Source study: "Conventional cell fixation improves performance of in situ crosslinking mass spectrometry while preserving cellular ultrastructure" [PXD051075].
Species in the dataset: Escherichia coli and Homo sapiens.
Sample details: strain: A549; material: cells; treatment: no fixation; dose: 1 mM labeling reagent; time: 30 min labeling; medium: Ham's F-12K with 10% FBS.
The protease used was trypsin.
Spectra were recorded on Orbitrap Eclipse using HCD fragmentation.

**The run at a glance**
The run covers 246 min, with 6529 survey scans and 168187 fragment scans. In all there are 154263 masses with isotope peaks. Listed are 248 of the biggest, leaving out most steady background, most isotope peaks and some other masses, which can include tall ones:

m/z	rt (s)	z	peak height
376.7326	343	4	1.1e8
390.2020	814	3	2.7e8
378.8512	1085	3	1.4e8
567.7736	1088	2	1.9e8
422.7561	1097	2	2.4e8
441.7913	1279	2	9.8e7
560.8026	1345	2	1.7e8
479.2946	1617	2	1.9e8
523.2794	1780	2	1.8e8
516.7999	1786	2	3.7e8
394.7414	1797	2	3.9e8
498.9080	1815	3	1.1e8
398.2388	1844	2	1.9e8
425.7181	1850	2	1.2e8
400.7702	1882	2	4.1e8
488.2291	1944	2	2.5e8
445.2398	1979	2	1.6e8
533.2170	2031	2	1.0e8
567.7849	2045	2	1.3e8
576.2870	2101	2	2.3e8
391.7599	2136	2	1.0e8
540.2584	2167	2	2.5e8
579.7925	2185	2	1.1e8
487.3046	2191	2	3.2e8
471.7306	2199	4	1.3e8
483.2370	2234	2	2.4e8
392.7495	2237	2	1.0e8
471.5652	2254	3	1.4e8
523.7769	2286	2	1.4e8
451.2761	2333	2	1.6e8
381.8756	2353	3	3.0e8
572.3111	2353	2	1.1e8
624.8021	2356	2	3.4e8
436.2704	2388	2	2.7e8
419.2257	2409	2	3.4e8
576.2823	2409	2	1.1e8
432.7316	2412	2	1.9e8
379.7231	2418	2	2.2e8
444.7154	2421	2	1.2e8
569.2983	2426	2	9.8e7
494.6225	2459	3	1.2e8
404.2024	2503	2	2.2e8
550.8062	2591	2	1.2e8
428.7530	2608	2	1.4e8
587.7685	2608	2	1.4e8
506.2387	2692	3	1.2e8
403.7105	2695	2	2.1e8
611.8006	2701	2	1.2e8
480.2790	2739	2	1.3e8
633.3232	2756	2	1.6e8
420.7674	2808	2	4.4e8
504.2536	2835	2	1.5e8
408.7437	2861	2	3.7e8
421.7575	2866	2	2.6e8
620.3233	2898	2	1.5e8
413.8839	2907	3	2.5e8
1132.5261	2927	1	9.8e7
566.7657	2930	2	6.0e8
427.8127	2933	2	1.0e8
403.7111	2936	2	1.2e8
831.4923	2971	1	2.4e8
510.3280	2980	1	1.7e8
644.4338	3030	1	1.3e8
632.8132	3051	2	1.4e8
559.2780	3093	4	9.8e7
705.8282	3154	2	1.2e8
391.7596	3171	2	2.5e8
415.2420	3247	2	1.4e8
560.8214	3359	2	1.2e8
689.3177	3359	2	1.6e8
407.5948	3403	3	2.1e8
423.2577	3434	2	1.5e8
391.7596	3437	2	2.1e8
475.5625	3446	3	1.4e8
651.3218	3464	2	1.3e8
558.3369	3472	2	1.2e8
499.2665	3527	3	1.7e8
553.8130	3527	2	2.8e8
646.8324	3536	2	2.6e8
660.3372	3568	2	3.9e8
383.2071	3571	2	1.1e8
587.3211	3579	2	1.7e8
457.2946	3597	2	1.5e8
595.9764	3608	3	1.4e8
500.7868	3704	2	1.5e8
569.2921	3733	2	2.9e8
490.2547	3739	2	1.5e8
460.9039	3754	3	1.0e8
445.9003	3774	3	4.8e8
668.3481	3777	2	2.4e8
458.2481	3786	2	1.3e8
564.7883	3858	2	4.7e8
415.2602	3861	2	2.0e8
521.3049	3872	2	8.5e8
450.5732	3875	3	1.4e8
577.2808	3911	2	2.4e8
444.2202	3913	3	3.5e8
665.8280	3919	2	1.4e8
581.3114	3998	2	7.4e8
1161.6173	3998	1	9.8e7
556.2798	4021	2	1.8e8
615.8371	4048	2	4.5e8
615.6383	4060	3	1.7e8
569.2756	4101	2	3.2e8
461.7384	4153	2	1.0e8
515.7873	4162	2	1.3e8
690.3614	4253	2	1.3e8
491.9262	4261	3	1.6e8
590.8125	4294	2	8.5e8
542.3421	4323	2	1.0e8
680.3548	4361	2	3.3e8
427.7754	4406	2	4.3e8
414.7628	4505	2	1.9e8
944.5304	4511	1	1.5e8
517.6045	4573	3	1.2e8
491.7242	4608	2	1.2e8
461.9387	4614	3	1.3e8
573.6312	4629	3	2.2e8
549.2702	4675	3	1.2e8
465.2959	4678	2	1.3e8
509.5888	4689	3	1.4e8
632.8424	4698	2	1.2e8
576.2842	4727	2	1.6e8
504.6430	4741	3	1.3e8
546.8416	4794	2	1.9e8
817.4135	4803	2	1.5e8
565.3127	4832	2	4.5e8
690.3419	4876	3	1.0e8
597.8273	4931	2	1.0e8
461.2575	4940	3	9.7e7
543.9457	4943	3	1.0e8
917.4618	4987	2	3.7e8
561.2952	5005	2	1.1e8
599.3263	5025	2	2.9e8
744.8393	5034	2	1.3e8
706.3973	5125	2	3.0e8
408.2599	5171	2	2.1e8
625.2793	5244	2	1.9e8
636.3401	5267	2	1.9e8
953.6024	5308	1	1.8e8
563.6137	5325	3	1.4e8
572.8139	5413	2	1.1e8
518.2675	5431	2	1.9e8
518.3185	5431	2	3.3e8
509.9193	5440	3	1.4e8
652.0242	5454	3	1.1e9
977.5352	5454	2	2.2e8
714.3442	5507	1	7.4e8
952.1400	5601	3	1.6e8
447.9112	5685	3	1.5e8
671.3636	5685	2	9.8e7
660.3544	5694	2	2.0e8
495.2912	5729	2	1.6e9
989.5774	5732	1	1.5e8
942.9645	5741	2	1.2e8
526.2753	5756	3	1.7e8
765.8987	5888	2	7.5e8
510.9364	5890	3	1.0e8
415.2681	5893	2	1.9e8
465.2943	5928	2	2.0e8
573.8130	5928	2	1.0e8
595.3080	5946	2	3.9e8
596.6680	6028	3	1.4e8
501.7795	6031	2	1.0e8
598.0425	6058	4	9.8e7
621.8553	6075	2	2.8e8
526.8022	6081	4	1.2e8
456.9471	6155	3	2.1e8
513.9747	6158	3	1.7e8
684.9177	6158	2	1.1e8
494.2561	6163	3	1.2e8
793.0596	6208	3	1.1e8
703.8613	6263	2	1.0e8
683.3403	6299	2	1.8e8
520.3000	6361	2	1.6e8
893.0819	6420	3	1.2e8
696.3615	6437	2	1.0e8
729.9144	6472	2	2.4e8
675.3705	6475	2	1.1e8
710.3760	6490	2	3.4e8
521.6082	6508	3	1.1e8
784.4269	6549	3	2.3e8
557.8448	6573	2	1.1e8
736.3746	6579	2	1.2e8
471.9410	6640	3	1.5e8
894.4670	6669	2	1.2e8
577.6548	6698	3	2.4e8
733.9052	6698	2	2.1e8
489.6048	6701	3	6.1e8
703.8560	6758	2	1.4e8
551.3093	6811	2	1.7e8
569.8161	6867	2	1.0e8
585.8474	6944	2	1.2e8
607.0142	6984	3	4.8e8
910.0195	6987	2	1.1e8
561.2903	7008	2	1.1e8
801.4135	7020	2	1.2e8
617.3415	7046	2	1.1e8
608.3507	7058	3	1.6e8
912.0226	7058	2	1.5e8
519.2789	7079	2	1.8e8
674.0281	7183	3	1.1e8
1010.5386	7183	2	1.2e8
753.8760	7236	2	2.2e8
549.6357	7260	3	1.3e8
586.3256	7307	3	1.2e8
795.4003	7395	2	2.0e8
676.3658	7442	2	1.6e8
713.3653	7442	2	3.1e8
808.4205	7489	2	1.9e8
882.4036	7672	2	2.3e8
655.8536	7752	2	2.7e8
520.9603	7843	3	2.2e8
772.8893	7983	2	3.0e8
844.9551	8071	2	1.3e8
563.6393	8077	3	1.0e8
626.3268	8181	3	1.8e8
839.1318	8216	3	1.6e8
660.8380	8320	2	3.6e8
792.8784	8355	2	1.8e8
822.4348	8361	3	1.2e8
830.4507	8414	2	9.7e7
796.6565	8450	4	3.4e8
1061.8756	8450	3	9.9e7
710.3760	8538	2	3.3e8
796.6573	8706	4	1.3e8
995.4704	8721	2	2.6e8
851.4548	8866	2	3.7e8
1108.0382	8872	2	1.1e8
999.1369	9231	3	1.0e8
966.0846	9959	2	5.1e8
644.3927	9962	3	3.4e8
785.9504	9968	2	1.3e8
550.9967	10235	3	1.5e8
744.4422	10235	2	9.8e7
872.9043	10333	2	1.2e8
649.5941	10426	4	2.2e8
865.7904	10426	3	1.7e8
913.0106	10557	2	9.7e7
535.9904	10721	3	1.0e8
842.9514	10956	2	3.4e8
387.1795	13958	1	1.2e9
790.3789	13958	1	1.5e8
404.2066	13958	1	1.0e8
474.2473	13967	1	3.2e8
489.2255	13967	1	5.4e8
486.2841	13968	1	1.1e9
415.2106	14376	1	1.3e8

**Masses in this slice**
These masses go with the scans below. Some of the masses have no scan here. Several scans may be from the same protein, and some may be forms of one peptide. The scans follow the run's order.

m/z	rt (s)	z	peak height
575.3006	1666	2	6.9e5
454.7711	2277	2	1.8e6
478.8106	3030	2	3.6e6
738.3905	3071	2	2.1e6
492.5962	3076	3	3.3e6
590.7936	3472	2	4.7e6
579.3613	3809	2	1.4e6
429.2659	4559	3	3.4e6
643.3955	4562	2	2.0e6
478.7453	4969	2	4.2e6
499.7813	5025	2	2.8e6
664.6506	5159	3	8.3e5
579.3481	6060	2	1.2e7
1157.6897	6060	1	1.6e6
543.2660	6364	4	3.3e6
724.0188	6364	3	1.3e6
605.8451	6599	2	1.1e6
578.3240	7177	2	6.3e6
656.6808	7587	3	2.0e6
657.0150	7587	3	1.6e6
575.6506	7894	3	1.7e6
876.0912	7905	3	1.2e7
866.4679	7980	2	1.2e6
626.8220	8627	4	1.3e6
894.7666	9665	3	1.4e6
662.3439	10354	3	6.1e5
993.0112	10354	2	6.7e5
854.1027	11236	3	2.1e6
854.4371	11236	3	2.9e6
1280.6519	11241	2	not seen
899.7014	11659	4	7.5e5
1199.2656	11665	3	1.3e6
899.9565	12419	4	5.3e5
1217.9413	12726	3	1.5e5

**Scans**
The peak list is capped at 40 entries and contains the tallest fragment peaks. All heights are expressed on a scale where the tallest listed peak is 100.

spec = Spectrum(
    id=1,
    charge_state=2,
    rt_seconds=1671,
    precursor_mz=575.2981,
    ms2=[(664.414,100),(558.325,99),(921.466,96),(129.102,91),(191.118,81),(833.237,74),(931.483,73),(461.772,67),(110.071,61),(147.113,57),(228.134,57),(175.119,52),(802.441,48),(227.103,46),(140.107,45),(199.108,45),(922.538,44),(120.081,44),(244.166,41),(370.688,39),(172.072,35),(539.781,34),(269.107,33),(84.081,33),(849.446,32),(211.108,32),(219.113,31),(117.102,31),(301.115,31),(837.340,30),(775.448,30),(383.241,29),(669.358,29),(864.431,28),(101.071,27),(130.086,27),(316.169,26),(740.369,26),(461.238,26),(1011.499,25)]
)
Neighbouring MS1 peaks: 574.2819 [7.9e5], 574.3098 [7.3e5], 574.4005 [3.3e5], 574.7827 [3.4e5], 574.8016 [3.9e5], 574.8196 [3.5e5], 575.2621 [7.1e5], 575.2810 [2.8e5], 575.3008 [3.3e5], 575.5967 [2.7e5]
Fragment annotation:
a2+ 191.118
y7+ 931.483
y1+ 175.119
y6+ 802.441
imm F 120.081
y8++ 539.781
imm K-NH3 84.081
b2+ 219.113
Likeliest peptide: AFEDEKK(prop)AR (low); else AFEDEK(prop)KAR (low)
The peaks do not settle the modification site.

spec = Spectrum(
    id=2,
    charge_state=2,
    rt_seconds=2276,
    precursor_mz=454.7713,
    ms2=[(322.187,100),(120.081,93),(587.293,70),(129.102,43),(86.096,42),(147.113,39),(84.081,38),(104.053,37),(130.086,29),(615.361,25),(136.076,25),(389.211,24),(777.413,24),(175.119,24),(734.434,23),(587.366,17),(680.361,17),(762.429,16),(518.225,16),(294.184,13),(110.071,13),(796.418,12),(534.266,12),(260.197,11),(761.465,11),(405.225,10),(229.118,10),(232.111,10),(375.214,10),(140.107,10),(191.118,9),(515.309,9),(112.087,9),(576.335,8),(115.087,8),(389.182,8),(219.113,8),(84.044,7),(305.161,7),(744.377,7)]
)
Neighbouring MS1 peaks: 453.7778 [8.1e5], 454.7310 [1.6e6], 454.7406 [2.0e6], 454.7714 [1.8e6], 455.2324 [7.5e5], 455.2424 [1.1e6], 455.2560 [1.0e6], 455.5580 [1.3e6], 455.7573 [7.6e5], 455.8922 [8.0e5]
Fragment annotation:
imm F 120.081
y1-H2O+ 129.102
imm L/I 86.096
y1+ 147.113
imm K-NH3 84.081
y1-NH3+ 130.086
b5+ 615.361
a6+ 734.434
a5+ 587.366
b6+ 762.429
y2+ 294.184
y6+ 761.465
b3+ 405.225
imm R-NH3 112.087
Likeliest peptide: FTRPLFK (high)

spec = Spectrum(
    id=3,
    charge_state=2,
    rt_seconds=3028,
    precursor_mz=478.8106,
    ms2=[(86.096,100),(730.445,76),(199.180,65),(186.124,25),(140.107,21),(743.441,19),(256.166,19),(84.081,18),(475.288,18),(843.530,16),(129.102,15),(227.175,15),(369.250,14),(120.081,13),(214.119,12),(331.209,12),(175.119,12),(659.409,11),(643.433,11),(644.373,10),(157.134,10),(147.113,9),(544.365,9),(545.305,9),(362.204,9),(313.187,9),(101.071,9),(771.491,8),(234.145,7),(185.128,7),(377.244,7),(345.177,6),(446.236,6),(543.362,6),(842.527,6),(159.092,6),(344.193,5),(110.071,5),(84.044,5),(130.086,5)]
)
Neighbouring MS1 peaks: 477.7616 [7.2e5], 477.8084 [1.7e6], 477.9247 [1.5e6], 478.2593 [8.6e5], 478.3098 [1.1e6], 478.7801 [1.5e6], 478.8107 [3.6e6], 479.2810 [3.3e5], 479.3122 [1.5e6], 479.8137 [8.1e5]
Fragment annotation:
imm L/I 86.096
y6+ 730.445
a2+ 199.180
AK(prop) internal 256.166
imm K-NH3 84.081
y4+ 475.288
y7+ 843.530
y1-H2O+ 129.102
b2+ 227.175
IAK(prop) internal 369.250
y5+ 659.409
IA-CO internal 157.134
y1+ 147.113
y3+ 362.204
imm Q 101.071
y2+ 234.145
IA internal 185.128
y3-NH3+ 345.177
y3-H2O+ 344.193
imm Q-NH3 84.044
y1-NH3+ 130.086
Likeliest peptide: IIAK(prop)LQSK (fairly high)

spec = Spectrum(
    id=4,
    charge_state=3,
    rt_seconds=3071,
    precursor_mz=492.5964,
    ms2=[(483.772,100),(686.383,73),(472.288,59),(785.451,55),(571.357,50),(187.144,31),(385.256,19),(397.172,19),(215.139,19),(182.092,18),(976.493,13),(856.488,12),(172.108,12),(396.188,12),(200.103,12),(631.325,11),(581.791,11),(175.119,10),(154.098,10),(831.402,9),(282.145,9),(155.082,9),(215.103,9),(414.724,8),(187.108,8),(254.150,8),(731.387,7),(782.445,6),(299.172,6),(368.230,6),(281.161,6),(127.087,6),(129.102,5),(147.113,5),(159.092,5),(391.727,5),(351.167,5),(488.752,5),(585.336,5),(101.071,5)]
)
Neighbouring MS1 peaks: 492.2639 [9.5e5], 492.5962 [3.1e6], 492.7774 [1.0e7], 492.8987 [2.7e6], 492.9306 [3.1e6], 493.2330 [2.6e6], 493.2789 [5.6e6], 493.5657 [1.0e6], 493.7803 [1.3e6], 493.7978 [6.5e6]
Fragment annotation:
a2+ 187.144
b2+ 215.139
y8+ 976.493
y10++ 631.325
y9++ 581.791
y1-H2O+ 129.102
y1+ 147.113
imm W 159.092
y8++ 488.752
imm Q 101.071
Likeliest peptide: TLVWSEKEQVEK (fairly high)

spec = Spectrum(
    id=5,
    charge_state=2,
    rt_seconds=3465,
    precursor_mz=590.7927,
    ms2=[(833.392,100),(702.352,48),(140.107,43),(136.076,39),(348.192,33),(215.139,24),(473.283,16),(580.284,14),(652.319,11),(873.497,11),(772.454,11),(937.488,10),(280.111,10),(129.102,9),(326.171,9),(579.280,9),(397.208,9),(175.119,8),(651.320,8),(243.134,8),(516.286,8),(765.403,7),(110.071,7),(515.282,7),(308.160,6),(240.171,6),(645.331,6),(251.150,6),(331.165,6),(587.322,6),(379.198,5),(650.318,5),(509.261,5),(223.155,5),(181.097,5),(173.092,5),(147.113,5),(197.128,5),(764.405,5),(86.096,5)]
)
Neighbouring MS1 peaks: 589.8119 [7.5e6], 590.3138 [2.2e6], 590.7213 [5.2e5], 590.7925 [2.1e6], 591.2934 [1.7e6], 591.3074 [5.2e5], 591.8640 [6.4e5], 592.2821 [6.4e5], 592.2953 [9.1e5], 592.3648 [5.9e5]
Fragment annotation:
y8+ 833.392
y7+ 702.352
imm Y 136.076
b2+ 348.192
y4+ 473.283
y1+ 175.119
y6+ 645.331
b2-NH3+ 331.165
y9++ 509.261
imm L/I 86.096
Likeliest peptide: YK(prop)MGGDIANR (fairly high)

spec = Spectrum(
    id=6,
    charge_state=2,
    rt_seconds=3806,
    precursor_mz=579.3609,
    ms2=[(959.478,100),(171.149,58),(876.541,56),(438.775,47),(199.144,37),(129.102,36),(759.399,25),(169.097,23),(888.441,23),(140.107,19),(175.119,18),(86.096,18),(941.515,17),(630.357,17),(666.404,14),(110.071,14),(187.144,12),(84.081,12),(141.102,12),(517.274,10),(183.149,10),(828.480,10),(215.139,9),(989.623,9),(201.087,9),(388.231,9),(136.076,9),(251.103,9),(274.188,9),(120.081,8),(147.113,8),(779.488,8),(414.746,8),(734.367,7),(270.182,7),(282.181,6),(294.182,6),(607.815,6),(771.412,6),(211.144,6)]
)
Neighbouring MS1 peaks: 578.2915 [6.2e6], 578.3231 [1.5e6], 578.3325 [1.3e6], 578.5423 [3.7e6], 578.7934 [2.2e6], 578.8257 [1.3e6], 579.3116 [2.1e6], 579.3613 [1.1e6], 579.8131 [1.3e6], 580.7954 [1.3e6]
Fragment annotation:
y7+ 876.541
y7++ 438.775
b2+ 169.097
y1+ 175.119
imm L/I 86.096
y5+ 666.404
imm H 110.071
a2+ 141.102
y8+ 989.623
y6+ 779.488
b3+ 282.181
Likeliest peptide: APLPLGHIK(prop)R (medium)

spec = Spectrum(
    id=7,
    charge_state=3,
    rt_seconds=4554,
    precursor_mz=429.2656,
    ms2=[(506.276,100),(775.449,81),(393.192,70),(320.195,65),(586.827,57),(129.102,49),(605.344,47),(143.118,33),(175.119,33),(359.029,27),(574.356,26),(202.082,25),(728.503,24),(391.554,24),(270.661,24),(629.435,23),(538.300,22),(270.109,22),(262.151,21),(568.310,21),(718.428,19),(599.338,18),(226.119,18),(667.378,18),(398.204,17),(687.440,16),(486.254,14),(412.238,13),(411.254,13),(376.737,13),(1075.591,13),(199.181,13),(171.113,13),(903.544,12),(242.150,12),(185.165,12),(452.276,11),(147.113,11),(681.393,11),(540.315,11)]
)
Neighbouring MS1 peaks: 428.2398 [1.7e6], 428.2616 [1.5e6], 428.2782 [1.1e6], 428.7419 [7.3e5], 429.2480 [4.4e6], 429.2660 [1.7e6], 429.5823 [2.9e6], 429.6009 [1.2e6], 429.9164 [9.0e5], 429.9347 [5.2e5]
Fragment annotation:
y1-H2O+ 129.102
b2+ 202.082
y6+ 728.503
y5+ 629.435
y1+ 147.113
Likeliest peptide: SNLGSVVLQLKK (fairly high)
Looks chimeric with: LPGDKGLVLMSR [z=3] - y1+ 175.119, y2+ 262.151, y3+ 393.192, y4+ 506.276, b6+ 568.310, y5+ 605.344, b7+ 681.393, y6+ 718.428, y7+ 775.449, y8+ 903.544, y10+ 1075.591

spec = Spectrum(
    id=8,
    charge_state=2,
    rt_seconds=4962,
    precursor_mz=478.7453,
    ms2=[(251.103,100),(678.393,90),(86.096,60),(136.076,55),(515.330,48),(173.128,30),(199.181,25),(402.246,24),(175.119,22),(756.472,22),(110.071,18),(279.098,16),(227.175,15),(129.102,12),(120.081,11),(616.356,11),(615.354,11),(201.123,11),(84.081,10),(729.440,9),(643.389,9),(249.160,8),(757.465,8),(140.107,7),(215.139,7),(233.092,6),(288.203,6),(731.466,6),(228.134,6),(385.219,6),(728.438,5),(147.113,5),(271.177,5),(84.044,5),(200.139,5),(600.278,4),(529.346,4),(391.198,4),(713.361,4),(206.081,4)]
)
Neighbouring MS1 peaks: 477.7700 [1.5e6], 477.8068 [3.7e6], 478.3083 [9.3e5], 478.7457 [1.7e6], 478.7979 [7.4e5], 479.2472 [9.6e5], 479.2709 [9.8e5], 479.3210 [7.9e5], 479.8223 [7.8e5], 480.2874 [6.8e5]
Fragment annotation:
a2+ 251.103
y5+ 678.393
imm L/I 86.096
imm Y 136.076
y4+ 515.330
y3+ 402.246
y1+ 175.119
b2+ 279.098
y2+ 288.203
IN internal 228.134
y3-NH3+ 385.219
y2-NH3+ 271.177
IN-CO internal 200.139
YIN internal 391.198
Likeliest peptide: DYYINIR (high)

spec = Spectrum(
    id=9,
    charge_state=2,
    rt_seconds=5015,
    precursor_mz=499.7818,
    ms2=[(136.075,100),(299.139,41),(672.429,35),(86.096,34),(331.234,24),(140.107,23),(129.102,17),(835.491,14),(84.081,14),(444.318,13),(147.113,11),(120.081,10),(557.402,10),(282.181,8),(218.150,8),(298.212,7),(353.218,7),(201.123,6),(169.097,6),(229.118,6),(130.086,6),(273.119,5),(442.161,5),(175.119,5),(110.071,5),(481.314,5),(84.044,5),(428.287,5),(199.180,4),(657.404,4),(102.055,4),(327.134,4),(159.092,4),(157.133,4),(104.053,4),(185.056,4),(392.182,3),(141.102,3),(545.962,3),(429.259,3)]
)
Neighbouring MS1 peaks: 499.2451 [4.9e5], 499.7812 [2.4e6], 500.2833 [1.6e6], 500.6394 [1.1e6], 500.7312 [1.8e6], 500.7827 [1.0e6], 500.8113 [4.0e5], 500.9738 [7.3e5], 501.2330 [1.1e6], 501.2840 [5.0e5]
Fragment annotation:
imm Y 136.075
a2+ 299.139
y5+ 672.429
imm L/I 86.096
y2+ 331.234
y1-H2O+ 129.102
y6+ 835.491
imm K-NH3 84.081
y3+ 444.318
y1+ 147.113
y4+ 557.402
LK(prop) internal 298.212
DI-CO internal 201.123
DI internal 229.118
y1-NH3+ 130.086
b3+ 442.161
b2+ 327.134
YDI internal 392.182
Likeliest peptide: YYDILK(prop)K (fairly high)

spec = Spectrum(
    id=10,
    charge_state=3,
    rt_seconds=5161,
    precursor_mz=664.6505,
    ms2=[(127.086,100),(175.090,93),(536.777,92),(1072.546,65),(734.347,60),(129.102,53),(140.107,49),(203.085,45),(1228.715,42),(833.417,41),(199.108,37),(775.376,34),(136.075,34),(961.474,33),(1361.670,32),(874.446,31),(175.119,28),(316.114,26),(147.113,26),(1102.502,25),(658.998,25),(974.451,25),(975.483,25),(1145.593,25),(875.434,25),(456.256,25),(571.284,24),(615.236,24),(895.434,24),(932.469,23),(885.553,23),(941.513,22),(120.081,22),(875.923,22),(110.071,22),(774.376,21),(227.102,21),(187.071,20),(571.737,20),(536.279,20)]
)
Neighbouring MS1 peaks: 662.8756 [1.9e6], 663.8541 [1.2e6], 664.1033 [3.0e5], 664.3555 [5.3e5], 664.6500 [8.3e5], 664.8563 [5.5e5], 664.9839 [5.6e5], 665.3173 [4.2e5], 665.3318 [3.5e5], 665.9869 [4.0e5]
Fragment annotation:
a2+ 175.090
y6+ 734.347
y1-H2O+ 129.102
b2+ 203.085
y7+ 833.417
imm Y 136.075
y8+ 961.474
y11+ 1361.670
ADE internal 316.114
y1+ 147.113
y9+ 1145.593
y4+ 456.256
y5+ 571.284
y15++ 895.434
imm H 110.071
Likeliest peptide: AMADELSEK(prop)QVYDAHTK (fairly high)

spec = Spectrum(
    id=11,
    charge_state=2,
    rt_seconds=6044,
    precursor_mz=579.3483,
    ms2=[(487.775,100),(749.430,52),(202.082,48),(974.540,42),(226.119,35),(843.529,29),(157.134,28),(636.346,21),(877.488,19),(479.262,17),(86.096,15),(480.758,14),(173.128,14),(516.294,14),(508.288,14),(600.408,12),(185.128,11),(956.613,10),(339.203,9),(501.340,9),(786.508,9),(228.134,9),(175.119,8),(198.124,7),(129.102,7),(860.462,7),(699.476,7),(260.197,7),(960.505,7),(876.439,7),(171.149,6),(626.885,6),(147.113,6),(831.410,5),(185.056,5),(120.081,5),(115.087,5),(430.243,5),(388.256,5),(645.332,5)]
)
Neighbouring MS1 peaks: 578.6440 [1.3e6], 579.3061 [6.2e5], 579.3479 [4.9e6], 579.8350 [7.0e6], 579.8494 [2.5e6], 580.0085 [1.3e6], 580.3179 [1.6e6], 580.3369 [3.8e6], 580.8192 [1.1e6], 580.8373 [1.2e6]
Compared with scan 7, this peptide measures about 128.09 Da lighter. Recurring here: scan 7's b2+ and y1+. Shifted by that mass: scan 7's y5+ to 501.340 (y4+ here), y6+ to 600.408 (y5+ here).
Fragment annotation:
b2+ 202.082
y8+ 843.529
imm L/I 86.096
y5+ 600.408
y9+ 956.613
y4+ 501.340
y7+ 786.508
y1-H2O+ 129.102
y6+ 699.476
y2+ 260.197
y1+ 147.113
b2-NH3+ 185.056
y3+ 388.256
Likeliest peptide: SNLGSVVLQLK (high)
Looks chimeric with: AIPQLQGYLR [z=2] - y1+ 175.119, b2+ 185.128, y4+ 508.288, y5+ 636.346, y6+ 749.430, y7+ 877.488, y8+ 974.540

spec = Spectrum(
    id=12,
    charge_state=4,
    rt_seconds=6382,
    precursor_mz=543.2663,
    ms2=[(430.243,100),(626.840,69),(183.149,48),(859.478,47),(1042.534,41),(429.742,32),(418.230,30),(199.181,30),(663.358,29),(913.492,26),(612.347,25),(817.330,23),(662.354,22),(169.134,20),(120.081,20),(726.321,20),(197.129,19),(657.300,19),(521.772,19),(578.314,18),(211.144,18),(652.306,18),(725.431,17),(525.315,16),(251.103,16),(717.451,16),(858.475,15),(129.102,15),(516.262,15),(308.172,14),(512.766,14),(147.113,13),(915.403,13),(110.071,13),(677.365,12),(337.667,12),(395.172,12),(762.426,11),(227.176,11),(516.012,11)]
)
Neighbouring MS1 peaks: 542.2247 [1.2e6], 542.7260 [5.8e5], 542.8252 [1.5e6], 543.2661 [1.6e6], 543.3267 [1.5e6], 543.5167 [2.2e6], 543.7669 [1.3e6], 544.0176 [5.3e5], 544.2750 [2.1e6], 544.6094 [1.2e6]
Fragment annotation:
y11++ 626.840
PI-CO internal 183.149
y9+ 1042.534
y11+++ 418.230
y8+ 913.492
y5+ 612.347
b7+ 817.330
imm F 120.081
b6+ 657.300
y9++ 521.772
y10++ 578.314
PI internal 211.144
y6+ 725.431
y4+ 525.315
y1-H2O+ 129.102
b3+ 308.172
y9-H2O++ 512.766
y1+ 147.113
imm H 110.071
y12++ 677.365
Likeliest peptide: VAHSFN(deam)C(cam)TPIEGMLSHQLK (fairly high)

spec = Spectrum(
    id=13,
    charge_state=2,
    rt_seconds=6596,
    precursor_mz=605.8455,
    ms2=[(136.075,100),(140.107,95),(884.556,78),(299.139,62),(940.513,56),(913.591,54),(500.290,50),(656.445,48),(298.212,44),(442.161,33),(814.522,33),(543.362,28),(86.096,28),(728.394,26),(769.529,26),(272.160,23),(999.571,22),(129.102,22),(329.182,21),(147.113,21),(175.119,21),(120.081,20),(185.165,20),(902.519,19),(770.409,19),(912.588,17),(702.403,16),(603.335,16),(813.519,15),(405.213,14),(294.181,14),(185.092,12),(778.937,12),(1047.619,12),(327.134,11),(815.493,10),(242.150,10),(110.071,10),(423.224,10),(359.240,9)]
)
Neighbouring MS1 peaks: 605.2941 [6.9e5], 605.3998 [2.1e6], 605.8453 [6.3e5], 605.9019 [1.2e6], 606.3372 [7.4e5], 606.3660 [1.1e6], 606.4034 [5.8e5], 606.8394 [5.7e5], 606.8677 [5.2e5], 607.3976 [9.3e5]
Compared with scan 9, the neutral mass is about 212.13 Da heavier. Recurring here: that scan's b2+ and b3+. Moved by the same mass: that scan's y1+ to 359.240 (y2+ here), y2+ to 543.362 (y3+ here), y3+ to 656.445 (y4+ here), y4+ to 769.529 (y5+ here), y5+ to 884.556 (y6+ here).
Fragment annotation:
imm Y 136.075
y6+ 884.556
a2+ 299.139
y4+ 656.445
b3+ 442.161
y3+ 543.362
imm L/I 86.096
y5+ 769.529
y1+ 175.119
y7+ 1047.619
b2+ 327.134
y2+ 359.240
Likeliest peptide: YYDILK(prop)K(prop)R (fairly high)

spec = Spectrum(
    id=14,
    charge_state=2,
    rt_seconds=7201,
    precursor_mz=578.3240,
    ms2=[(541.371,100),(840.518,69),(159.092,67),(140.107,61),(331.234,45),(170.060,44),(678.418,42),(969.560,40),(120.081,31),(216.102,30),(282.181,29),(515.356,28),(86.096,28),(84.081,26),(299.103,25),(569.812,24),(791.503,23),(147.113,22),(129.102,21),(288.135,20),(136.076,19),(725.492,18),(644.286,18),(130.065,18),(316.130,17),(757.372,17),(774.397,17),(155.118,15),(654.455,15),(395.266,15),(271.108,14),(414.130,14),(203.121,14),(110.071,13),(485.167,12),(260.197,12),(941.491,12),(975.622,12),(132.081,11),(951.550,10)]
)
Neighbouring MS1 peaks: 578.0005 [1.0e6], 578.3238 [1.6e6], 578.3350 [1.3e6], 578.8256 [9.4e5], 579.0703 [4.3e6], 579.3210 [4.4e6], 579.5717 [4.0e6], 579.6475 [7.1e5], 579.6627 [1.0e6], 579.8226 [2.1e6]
Fragment annotation:
y5+ 541.371
y8+ 840.518
imm W 159.092
y3+ 331.234
y9+ 969.560
AIP internal 282.181
imm L/I 86.096
imm K-NH3 84.081
parent-NH3++ 569.812
y1+ 147.113
y1-H2O+ 129.102
a2+ 288.135
y7+ 725.492
b2+ 316.130
y6+ 654.455
AIPL internal 395.266
y2+ 260.197
y9-H2O+ 951.550
Likeliest peptide: WEDAIPLALK (high)

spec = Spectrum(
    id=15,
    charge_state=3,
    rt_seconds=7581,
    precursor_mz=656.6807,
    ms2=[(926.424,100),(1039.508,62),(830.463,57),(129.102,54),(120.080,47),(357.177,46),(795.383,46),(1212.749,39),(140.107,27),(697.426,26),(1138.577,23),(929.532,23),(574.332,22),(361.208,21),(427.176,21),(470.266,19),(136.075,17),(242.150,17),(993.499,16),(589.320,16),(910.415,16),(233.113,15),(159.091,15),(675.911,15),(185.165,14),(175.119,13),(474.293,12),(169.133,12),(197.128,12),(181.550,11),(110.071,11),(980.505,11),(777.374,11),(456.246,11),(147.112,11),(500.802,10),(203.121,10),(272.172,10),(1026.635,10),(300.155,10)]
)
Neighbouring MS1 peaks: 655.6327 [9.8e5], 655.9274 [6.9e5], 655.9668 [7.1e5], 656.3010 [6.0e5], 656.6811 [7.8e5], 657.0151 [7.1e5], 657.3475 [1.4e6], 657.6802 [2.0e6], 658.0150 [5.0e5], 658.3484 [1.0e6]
Fragment annotation:
b9+ 926.424
b10+ 1039.508
y7+ 830.463
GK(prop)D internal 357.177
b8+ 795.383
b11+ 1138.577
y8+ 929.532
y3+ 361.208
b4+ 427.176
GK(prop) internal 242.150
y5+ 589.320
y2+ 233.113
y4+ 474.293
PV-CO internal 169.133
PV internal 197.128
imm H 110.071
b8-H2O+ 777.374
VGK(prop)D internal 456.246
K(prop)D internal 300.155
Likeliest peptide: ASMHPVTAMLVGK(prop)DLKVD (fairly high)

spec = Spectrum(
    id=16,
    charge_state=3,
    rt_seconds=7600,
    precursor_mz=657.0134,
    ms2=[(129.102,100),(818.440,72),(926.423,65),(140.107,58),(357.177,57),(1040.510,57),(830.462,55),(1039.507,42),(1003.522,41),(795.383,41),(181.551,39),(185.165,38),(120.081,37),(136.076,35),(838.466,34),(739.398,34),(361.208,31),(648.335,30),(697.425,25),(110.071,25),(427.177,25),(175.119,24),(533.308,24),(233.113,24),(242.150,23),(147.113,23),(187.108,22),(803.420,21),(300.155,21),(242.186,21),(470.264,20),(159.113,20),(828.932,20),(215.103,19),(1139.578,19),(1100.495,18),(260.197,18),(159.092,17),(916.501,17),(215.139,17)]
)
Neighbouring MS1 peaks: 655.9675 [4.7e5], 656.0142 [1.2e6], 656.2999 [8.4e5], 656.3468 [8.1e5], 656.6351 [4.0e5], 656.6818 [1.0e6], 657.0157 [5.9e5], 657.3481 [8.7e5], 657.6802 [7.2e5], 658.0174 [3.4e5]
Fragment annotation:
b9+ 926.423
GK(prop)D internal 357.177
b10+ 13C 1040.510
y7+ 830.462
b10+ 1039.507
b8+ 795.383
y3+ 361.208
imm H 110.071
b4+ 427.177
y2+ 233.113
GK(prop)DL internal 470.264
y2-H2O+ 215.103
Likeliest peptide: ASMHPVTAMLVGK(prop)DLKVD as its M+1 isotope (very low); else ASMHPVTAMLVGKDLK(prop)VD as its M+1 isotope (very low)
The peaks do not settle the modification site.

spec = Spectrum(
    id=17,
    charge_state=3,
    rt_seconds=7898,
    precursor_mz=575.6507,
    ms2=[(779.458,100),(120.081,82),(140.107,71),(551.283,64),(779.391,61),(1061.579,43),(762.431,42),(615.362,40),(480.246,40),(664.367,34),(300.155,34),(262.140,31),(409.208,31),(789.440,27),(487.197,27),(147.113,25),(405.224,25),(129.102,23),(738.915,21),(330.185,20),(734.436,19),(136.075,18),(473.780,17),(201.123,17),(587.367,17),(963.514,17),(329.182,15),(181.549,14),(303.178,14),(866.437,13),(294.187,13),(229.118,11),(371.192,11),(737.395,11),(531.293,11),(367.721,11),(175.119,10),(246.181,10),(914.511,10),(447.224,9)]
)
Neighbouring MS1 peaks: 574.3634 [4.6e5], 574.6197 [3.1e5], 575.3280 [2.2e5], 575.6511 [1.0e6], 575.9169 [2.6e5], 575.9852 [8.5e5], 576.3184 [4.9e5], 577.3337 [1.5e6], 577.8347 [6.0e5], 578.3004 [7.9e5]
Relative to scan 2, this peptide measures about 816.40 Da heavier. Shared peaks include that scan's b3+, b5+, b6+ and y1+.
Fragment annotation:
imm F 120.081
y5+ 551.283
y7+ 779.391
b8+ 1061.579
b6+ 762.431
b5+ 615.362
y4+ 480.246
y6+ 664.367
K(prop)D internal 300.155
y2+ 262.140
y3+ 409.208
y13++ 789.440
y1+ 147.113
b3+ 405.224
y1-H2O+ 129.102
y12++ 738.915
a6+ 734.436
b7++ 473.780
DL-CO internal 201.123
a5+ 587.367
y8+ 963.514
DL internal 229.118
DLAA internal 371.192
b8++ 531.293
FK(prop)D internal 447.224
Likeliest peptide: FTRPLFK(prop)DLAAFDK (fairly high)

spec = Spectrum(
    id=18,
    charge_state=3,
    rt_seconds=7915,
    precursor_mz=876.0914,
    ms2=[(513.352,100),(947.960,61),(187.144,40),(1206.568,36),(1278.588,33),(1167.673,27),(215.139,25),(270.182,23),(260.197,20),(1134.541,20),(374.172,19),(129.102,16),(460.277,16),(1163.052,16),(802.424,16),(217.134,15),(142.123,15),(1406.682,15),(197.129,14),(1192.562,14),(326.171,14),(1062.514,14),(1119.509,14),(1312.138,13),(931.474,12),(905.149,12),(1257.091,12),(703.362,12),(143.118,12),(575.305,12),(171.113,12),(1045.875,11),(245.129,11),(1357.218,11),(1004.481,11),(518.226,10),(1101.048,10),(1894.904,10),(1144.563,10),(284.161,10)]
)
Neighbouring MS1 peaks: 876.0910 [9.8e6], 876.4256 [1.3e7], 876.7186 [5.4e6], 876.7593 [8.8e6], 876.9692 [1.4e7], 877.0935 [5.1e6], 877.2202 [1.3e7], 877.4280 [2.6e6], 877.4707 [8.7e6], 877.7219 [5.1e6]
Fragment annotation:
y16++ 947.960
a2+ 187.144
y21++ 1206.568
y11+ 1278.588
b2+ 215.139
y2+ 260.197
y19++ 1134.541
PFE internal 374.172
y1-H2O+ 129.102
y4+ 460.277
y20++ 1163.052
y7+ 802.424
PF-CO internal 217.134
y12+ 1406.682
b2-H2O+ 197.129
PDL internal 326.171
y9+ 1062.514
b20++ 1119.509
y8+ 931.474
y22++ 1257.091
y6+ 703.362
y5+ 575.305
PF internal 245.129
y16+ 1894.904
b3-H2O+ 284.161
Likeliest peptide: ITSGPFEPDLYKSEMEVQDAELK (high)

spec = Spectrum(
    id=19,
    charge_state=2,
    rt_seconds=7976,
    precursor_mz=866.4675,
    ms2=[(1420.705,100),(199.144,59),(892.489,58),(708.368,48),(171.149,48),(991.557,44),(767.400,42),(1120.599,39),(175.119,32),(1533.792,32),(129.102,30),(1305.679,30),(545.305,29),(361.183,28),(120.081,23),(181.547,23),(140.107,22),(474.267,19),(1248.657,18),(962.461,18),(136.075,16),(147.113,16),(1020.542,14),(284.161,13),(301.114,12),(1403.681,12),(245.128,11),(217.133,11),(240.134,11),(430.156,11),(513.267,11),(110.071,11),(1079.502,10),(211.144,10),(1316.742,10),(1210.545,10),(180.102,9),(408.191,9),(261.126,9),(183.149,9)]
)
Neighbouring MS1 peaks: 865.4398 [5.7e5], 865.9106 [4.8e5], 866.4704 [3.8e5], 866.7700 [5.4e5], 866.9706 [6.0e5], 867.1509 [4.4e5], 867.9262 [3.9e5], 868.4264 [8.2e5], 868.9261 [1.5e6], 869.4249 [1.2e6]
Fragment annotation:
y12+ 1420.705
b2+ 199.144
y7+ 892.489
y6+ 708.368
a2+ 171.149
y8+ 991.557
y13++ 767.400
y9+ 1120.599
y1+ 175.119
y13+ 1533.792
y11+ 1305.679
y5+ 545.305
y3+ 361.183
y4+ 474.267
y10+ 1248.657
imm Y 136.075
N(deam)GQ internal 301.114
y12-NH3+ 1403.681
N(deam)GQE internal 430.156
Likeliest peptide: VVIN(deam)GQEVK(prop)YALGER (fairly high)

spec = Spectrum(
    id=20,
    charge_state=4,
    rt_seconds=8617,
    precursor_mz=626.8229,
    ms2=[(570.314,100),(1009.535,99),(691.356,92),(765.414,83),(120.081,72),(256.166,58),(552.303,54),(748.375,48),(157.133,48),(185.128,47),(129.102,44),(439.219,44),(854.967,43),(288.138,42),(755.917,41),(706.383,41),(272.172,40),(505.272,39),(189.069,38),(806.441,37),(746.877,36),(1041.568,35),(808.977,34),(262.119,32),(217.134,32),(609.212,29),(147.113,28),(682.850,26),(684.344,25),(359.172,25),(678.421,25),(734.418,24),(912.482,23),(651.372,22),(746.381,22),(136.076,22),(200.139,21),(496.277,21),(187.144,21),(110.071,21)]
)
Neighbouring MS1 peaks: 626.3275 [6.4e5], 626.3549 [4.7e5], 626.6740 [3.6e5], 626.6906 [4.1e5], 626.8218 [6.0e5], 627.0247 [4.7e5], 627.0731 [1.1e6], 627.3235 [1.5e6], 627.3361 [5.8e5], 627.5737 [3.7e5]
Fragment annotation:
y8+ 1009.535
y6+ 765.414
imm F 120.081
GVV internal 256.166
y4+ 552.303
b13++ 748.375
y1-H2O+ 129.102
y3+ 439.219
b3+ 288.138
y8++ 505.272
b2+ 189.069
FN internal 262.119
y1+ 147.113
b12++ 684.344
PFN internal 359.172
y7+ 912.482
y5+ 651.372
imm Y 136.076
AK internal 200.139
imm H 110.071
Likeliest peptide: MGVVEC(cam)AKHELLQPFNVLYEK (high)

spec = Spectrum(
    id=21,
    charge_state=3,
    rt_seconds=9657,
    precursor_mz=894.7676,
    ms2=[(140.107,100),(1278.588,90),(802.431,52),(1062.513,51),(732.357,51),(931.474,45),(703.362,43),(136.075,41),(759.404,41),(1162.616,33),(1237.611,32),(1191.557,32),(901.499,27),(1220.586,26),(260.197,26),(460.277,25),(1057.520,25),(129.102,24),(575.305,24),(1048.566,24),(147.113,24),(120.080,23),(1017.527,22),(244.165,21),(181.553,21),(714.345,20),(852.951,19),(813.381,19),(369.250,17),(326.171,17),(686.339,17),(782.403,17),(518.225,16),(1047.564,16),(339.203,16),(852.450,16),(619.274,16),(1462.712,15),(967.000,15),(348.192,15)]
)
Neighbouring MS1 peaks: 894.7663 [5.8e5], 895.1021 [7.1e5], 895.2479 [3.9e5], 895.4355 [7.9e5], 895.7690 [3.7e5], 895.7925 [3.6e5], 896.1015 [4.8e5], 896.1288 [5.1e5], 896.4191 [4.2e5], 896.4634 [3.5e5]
Compared with scan 18, this peptide measures about 56.03 Da heavier. Recurring here: scan 18's y2+, y4+, y5+, y6+, y7+, y8+, y9+ and y11+. Shifted by that mass: scan 18's y12+ to 1462.712.
Fragment annotation:
y11+ 1278.588
y7+ 802.431
y9+ 1062.513
b7+ 732.357
y8+ 931.474
y6+ 703.362
imm Y 136.075
y10+ 1191.557
b11+ 1220.586
y2+ 260.197
y4+ 460.277
b10+ 1057.520
y1-H2O+ 129.102
y5+ 575.305
y1+ 147.113
imm F 120.080
b7-H2O+ 714.345
PDL internal 326.171
y6-NH3+ 686.339
y12+ 1462.712
YK(prop) internal 348.192
Likeliest peptide: ITSGPFEPDLYK(prop)SEMEVQDAELK (fairly high)

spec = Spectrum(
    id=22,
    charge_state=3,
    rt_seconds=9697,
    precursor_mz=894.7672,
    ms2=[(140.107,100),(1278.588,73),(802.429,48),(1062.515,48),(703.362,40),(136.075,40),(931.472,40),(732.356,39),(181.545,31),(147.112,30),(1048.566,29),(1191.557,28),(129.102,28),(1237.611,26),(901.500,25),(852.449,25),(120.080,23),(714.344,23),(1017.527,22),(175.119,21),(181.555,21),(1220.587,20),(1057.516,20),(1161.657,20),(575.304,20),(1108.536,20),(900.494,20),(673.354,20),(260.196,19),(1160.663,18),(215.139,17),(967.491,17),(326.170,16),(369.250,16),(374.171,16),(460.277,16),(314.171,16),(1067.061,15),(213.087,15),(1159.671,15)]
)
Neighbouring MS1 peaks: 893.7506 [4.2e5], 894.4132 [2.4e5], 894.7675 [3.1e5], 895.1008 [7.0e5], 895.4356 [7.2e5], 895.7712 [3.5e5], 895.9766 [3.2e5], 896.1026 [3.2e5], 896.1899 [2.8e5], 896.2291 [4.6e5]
Same precursor as scan 21. Recurring here: scan 21's y4+, y5+, y6+, y7+, y8+, y9+, y10+ and y11+.
Fragment annotation:
y11+ 1278.588
y7+ 802.429
y9+ 1062.515
y6+ 703.362
imm Y 136.075
y8+ 931.472
b7+ 732.356
y1+ 147.112
y10+ 1191.557
y1-H2O+ 129.102
imm F 120.080
b7-H2O+ 714.344
b11+ 1220.587
b10+ 1057.516
y5+ 575.304
PDLYK(prop) internal 673.354
y2+ 260.196
b2+ 215.139
PDL internal 326.170
PFE internal 374.171
y4+ 460.277
AEL internal 314.171
PD internal 213.087
Likeliest peptide: ITSGPFEPDLYK(prop)SEMEVQDAELK (fairly high)

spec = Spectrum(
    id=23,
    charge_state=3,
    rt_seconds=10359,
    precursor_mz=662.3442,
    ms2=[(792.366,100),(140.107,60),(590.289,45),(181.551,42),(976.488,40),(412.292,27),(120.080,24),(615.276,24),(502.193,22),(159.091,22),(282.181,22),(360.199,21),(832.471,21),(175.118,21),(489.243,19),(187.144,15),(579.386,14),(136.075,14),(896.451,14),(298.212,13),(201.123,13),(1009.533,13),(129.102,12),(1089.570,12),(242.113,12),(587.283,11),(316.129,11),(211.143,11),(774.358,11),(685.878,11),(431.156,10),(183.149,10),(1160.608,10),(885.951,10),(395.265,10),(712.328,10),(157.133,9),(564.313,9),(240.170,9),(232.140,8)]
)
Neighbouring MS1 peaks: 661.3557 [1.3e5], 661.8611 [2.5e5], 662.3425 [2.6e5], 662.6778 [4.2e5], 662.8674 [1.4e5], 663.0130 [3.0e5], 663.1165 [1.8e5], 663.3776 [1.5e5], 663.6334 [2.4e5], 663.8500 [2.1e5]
Compared with scan 14, the neutral mass is about 829.38 Da heavier. The peaks in common include that scan's b2+. Moved by the same mass: that scan's y1+ to 976.488 (y8+ here), y2+ to 1089.570 (y9+ here), y3+ to 1160.608 (y10+ here).
Fragment annotation:
y7+ 792.366
y5+ 590.289
y8+ 976.488
b5+ 615.276
b4+ 502.193
imm W 159.091
AIP internal 282.181
y3+ 360.199
y1+ 175.118
y4+ 489.243
PLALK(prop) internal 579.386
b8+ 896.451
LK(prop) internal 298.212
b9+ 1009.533
y9+ 1089.570
a5+ 587.283
b2+ 316.129
IP internal 211.143
y7-H2O+ 774.358
y12++ 685.878
b3+ 431.156
IP-CO internal 183.149
y10+ 1160.608
AIPL internal 395.265
b6+ 712.328
y2+ 232.140
Likeliest peptide: WEDAIPLALK(prop)MATEQGR (fairly high)

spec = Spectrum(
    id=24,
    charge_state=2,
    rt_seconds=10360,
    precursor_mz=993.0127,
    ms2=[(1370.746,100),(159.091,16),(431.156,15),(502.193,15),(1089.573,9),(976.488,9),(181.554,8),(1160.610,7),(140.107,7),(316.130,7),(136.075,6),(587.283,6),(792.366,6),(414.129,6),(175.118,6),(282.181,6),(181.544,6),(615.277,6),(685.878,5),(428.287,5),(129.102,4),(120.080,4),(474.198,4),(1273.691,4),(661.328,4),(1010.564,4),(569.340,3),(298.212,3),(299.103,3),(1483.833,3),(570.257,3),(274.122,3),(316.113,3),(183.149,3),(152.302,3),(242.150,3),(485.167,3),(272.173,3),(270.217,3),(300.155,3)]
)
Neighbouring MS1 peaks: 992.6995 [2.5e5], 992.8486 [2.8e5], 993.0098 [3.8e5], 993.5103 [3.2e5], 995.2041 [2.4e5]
The same neutral mass as scan 23, in a different charge state and at about the same time. Recurring here: that scan's b4+, b5+, y1+, y7+, y8+, y9+, y10+ and y12++.
Fragment annotation:
y12+ 1370.746
imm W 159.091
b3+ 431.156
b4+ 502.193
y9+ 1089.573
y8+ 976.488
y10+ 1160.610
b2+ 316.130
a5+ 587.283
y7+ 792.366
y1+ 175.118
AIP internal 282.181
b5+ 615.277
y12++ 685.878
a4+ 474.198
y11+ 1273.691
y6+ 661.328
LK(prop) internal 298.212
y13+ 1483.833
EDA internal 316.113
LK(prop)-CO internal 270.217
DAI internal 300.155
Likeliest peptide: WEDAIPLALK(prop)MATEQGR (fairly high)

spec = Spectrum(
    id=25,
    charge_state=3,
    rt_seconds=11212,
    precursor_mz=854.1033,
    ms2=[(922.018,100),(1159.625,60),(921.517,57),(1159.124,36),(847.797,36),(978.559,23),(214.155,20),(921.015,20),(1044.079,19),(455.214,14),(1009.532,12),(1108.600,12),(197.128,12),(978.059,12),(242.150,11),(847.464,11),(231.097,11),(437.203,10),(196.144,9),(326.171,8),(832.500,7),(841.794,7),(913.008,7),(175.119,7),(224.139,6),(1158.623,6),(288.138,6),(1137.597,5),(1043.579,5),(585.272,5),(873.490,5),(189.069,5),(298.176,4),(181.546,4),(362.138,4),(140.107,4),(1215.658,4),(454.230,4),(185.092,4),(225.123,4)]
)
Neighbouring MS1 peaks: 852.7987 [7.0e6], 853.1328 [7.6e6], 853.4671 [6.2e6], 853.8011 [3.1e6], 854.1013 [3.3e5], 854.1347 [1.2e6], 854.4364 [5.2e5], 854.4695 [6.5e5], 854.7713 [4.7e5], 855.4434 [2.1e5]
Fragment annotation:
y8+ 1009.532
b3+ 288.138
y9+ 1137.597
b2+ 189.069
Likeliest peptide: MGVVEC(cam)AK(prop)HELLQPFNVLYEK (very low)

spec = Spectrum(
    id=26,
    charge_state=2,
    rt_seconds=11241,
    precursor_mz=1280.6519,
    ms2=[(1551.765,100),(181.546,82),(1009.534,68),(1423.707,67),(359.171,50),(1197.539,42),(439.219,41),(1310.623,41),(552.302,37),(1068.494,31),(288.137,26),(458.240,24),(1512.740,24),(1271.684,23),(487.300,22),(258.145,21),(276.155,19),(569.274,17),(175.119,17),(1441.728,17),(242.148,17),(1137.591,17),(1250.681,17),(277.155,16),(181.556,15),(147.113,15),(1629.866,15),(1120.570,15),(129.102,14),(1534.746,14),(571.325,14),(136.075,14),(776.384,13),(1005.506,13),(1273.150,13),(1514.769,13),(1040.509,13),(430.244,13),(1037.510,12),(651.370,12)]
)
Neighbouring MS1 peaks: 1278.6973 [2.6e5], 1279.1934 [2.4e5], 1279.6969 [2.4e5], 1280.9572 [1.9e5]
Against scan 20, this peptide measures about 56.03 Da heavier. The peaks in common include scan 20's b3+, y1+, y3+, y4+, y5+ and y8+. Moved by the same mass, divided by the ion's charge: that scan's b13++ to 776.384.
Fragment annotation:
b13+ 1551.765
y8+ 1009.534
b12+ 1423.707
PFN internal 359.171
b10+ 1197.539
y3+ 439.219
b11+ 1310.623
y4+ 552.302
b9+ 1068.494
b3+ 288.137
PFNV internal 458.240
y2-H2O+ 258.145
y2+ 276.155
LQ internal 242.148
y9+ 1137.591
y10+ 1250.681
LY internal 277.155
y1+ 147.113
y13+ 1629.866
y9-NH3+ 1120.570
y1-H2O+ 129.102
b13-NH3+ 1534.746
PFNVL internal 571.325
imm Y 136.075
b13++ 776.384
y5+ 651.370
Likeliest peptide: MGVVEC(cam)AK(prop)HELLQPFNVLYEK (medium)

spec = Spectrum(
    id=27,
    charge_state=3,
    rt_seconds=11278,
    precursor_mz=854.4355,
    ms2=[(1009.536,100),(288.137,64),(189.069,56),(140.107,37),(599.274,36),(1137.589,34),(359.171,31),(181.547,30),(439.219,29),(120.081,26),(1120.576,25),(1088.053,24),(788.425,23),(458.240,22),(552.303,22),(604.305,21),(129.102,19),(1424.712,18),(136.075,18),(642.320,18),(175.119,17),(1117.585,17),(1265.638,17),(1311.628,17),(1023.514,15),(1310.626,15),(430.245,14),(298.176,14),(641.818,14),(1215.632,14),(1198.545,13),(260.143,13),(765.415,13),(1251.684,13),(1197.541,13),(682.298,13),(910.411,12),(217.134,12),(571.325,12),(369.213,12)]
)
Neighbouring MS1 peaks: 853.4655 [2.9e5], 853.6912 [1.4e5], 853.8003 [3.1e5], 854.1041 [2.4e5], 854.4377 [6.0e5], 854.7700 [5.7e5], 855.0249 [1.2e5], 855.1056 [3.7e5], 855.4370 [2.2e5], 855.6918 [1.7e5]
Compared with scan 20, the neutral mass is about 57.02 Da heavier. Shared peaks include scan 20's b2+, b3+, y3+, y4+, y6+ and y8+.
Fragment annotation:
y8+ 1009.536
b3+ 288.137
b2+ 189.069
y9+ 1137.589
PFN internal 359.171
y3+ 439.219
imm F 120.081
y9-NH3+ 1120.576
y17++ 1088.053
PFNV internal 458.240
y4+ 552.303
y1-H2O+ 129.102
b12+ 1424.712
imm Y 136.075
b11+ 1311.628
y16++ 1023.514
y20++ 1215.632
b10+ 1198.545
a3+ 260.143
y6+ 765.415
PFNVL internal 571.325
Likeliest peptide: MGVVEC(cam)AK(cam)HELLQPFNVLYEK (low); else MGVVEC(cam)AKH(cam)ELLQPFNVLYEK (very low); else MGVVEC(cam)AKHE(cam)LLQPFNVLYEK (very low)
The peaks do not settle the modification site.

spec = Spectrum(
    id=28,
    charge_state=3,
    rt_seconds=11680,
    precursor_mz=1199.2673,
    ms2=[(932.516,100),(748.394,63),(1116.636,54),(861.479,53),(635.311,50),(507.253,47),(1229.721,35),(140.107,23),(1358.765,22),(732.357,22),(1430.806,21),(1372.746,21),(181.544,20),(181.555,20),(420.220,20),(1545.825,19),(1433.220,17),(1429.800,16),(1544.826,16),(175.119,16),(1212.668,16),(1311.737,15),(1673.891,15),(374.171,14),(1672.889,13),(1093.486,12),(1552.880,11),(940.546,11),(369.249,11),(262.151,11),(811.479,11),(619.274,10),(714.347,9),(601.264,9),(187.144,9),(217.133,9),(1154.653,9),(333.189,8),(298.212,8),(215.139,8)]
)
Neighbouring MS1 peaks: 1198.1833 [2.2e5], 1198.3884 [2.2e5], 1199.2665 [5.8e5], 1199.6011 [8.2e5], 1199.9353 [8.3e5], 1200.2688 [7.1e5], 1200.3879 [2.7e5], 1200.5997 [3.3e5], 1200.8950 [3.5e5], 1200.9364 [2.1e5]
Against scan 18, the neutral mass is about 969.53 Da heavier. Shared peaks include scan 18's b2+. Shifted by that mass: that scan's y2+ to 1229.721 (y11+ here), y4+ to 1429.800 (y13+ here), y5+ to 1544.826 (y14+ here), y6+ to 1672.889 (y15+ here).
Fragment annotation:
y9+ 932.516
y7+ 748.394
y10+ 1116.636
y8+ 861.479
y6+ 635.311
y5+ 507.253
y11+ 1229.721
y12+ 1358.765
b7+ 732.357
y13+ 13C 1430.806
y4+ 420.220
y14+ 13C 1545.825
y13+ 1429.800
y14+ 1544.826
y1+ 175.119
y15+ 13C 1673.891
PFE internal 374.171
y15+ 1672.889
LK(prop)A internal 369.249
y2+ 262.151
b7-H2O+ 714.347
a2+ 187.144
y3+ 333.189
LK(prop) internal 298.212
b2+ 215.139
Likeliest peptide: ITSGPFEPDLYKSEMEVQDAELK(prop)ALLQSSASR (fairly high)

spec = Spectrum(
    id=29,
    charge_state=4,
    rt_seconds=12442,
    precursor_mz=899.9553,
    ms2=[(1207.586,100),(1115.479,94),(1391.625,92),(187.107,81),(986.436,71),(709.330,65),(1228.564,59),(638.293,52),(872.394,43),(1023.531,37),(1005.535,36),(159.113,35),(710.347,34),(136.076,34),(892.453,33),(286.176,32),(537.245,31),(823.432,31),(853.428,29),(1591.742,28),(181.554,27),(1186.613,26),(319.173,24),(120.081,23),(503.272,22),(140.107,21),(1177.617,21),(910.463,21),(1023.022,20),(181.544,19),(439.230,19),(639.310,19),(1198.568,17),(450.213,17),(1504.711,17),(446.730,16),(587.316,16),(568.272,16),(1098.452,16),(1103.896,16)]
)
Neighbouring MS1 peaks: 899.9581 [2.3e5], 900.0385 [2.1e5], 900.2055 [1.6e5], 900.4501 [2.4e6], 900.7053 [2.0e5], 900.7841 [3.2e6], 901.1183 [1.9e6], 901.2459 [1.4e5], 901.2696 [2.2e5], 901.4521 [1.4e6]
Fragment annotation: -
Likeliest peptide: no reliable match

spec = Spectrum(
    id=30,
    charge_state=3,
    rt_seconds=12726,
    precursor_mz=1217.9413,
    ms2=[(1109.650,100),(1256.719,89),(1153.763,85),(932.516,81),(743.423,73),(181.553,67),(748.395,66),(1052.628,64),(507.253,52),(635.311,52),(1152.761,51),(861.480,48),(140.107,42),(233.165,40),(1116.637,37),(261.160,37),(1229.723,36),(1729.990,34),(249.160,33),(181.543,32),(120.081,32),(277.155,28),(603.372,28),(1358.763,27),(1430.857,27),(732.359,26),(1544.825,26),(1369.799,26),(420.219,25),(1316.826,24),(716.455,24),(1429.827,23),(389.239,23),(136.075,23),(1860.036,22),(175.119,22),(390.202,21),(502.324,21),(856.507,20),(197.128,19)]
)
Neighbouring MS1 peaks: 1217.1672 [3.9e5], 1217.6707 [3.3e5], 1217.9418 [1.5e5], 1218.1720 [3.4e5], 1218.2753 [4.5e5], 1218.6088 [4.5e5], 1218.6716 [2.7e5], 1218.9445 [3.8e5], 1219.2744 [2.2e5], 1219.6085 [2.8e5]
Fragment annotation:
y9+ 932.516
y7+ 748.395
y5+ 507.253
y6+ 635.311
y8+ 861.480
y10+ 1116.637
y11+ 1229.723
imm F 120.081
y12+ 1358.763
b7+ 732.359
y14+ 1544.825
y4+ 420.219
imm Y 136.075
y1+ 175.119
b2-H2O+ 197.128
Likeliest peptide: ITSGPFEPDLYK(prop)SEMEVQDAELK(prop)ALLQSSASR (very low)

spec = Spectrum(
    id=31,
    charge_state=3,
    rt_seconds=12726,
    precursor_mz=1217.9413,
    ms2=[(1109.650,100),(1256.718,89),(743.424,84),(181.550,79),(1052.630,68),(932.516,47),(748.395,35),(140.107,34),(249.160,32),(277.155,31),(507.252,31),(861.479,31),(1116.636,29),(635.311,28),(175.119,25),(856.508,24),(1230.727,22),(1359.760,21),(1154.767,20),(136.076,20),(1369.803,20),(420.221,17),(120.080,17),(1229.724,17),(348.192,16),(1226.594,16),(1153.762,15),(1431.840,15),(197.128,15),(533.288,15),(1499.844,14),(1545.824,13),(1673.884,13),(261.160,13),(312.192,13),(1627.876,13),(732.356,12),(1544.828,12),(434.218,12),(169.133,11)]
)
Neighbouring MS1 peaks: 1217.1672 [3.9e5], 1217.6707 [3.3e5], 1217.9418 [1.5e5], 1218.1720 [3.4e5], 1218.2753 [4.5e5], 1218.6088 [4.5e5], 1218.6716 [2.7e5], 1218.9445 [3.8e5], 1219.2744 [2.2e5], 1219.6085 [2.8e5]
Fragment annotation:
y9+ 932.516
y7+ 748.395
y5+ 507.252
y8+ 861.479
y10+ 1116.636
y6+ 635.311
y1+ 175.119
y11+ 13C 1230.727
imm Y 136.076
y4+ 420.221
imm F 120.080
y11+ 1229.724
b2-H2O+ 197.128
y14+ 13C 1545.824
b7+ 732.356
y14+ 1544.828
Likeliest peptide: ITSGPFEPDLYK(prop)SEMEVQDAELK(prop)ALLQSSASR (very low)

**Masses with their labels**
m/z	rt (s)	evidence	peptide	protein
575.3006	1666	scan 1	AFEDEKK(prop)AR (site uncertain)	PA2G4
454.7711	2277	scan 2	FTRPLFK	LTA4H
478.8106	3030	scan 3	IIAK(prop)LQSK	DHX15
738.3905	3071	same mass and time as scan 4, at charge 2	TLVWSEKEQVEK	LTA4H
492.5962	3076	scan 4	TLVWSEKEQVEK	LTA4H
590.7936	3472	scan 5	YK(prop)MGGDIANR	PA2G4
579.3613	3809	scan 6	APLPLGHIK(prop)R (uncertain)	LTA4H, if the peptide is right
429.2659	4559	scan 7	SNLGSVVLQLKK	DHX15
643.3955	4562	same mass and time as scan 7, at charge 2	SNLGSVVLQLKK	DHX15
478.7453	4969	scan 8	DYYINIR	DHX15
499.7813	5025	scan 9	YYDILK(prop)K	DHX15 (or a close relative)
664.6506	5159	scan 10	AMADELSEK(prop)QVYDAHTK	CAV1
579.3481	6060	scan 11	SNLGSVVLQLK	DHX15
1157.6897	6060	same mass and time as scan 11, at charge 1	SNLGSVVLQLK	DHX15
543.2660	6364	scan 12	VAHSFN(deam)C(cam)TPIEGMLSHQLK	PA2G4
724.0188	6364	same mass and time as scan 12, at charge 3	VAHSFN(deam)C(cam)TPIEGMLSHQLK	PA2G4
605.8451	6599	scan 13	YYDILK(prop)K(prop)R	DHX15
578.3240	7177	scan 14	WEDAIPLALK	LTA4H
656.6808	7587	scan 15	ASMHPVTAMLVGK(prop)DLKVD	LTA4H
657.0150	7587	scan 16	ASMHPVTAMLVGK(prop)DLKVD as its M+1 isotope (only a guess)	LTA4H, if the peptide is right
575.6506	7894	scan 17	FTRPLFK(prop)DLAAFDK	LTA4H
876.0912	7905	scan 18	ITSGPFEPDLYKSEMEVQDAELK	PA2G4
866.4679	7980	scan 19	VVIN(deam)GQEVK(prop)YALGER	LTA4H
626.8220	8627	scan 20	MGVVEC(cam)AKHELLQPFNVLYEK	PA2G4
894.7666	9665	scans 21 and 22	ITSGPFEPDLYK(prop)SEMEVQDAELK	PA2G4
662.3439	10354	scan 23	WEDAIPLALK(prop)MATEQGR	LTA4H
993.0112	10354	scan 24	WEDAIPLALK(prop)MATEQGR	LTA4H
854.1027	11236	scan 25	MGVVEC(cam)AK(prop)HELLQPFNVLYEK (only a guess)	PA2G4, if the peptide is right
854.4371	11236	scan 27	MGVVEC(cam)AK(cam)HELLQPFNVLYEK (uncertain)	PA2G4, if the peptide is right
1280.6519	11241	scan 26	MGVVEC(cam)AK(prop)HELLQPFNVLYEK (uncertain)	PA2G4, if the peptide is right
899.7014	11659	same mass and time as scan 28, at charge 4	ITSGPFEPDLYKSEMEVQDAELK(prop)ALLQSSASR	PA2G4
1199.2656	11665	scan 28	ITSGPFEPDLYKSEMEVQDAELK(prop)ALLQSSASR	PA2G4
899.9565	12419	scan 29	no label	-
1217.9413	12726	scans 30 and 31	ITSGPFEPDLYK(prop)SEMEVQDAELK(prop)ALLQSSASR (only a guess)	PA2G4, if the peptide is right

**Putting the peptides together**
- Scans 1, 5, 12, 18, 20, 21, 22 and 28: 6 peptides of Proliferation-associated protein 2G4 (PA2G4, Q9UQ80). These scans cover residues 21-30, 173-191, 282-311 and 333-364 of its 394 residues. Scans 25, 26, 27, 30 and 31 may belong here too.
- Scans 2, 4, 14, 15, 17, 19, 23 and 24: 7 peptides of Leukotriene A-4 hydrolase (LTA4H, P09960). These scans cover residues 65-79, 219-230, 548-564, 567-580 and 594-611 of its 611 residues. Scans 6 and 16 may belong here too.
- Scans 3, 7, 8, 9, 11 and 13: 6 peptides of ATP-dependent RNA helicase DHX15 (DHX15, O43143). These scans cover residues 127-134, 505-516, 684-690 and 783-790 of its 795 residues. 1 of the peptides could also come from a close relative.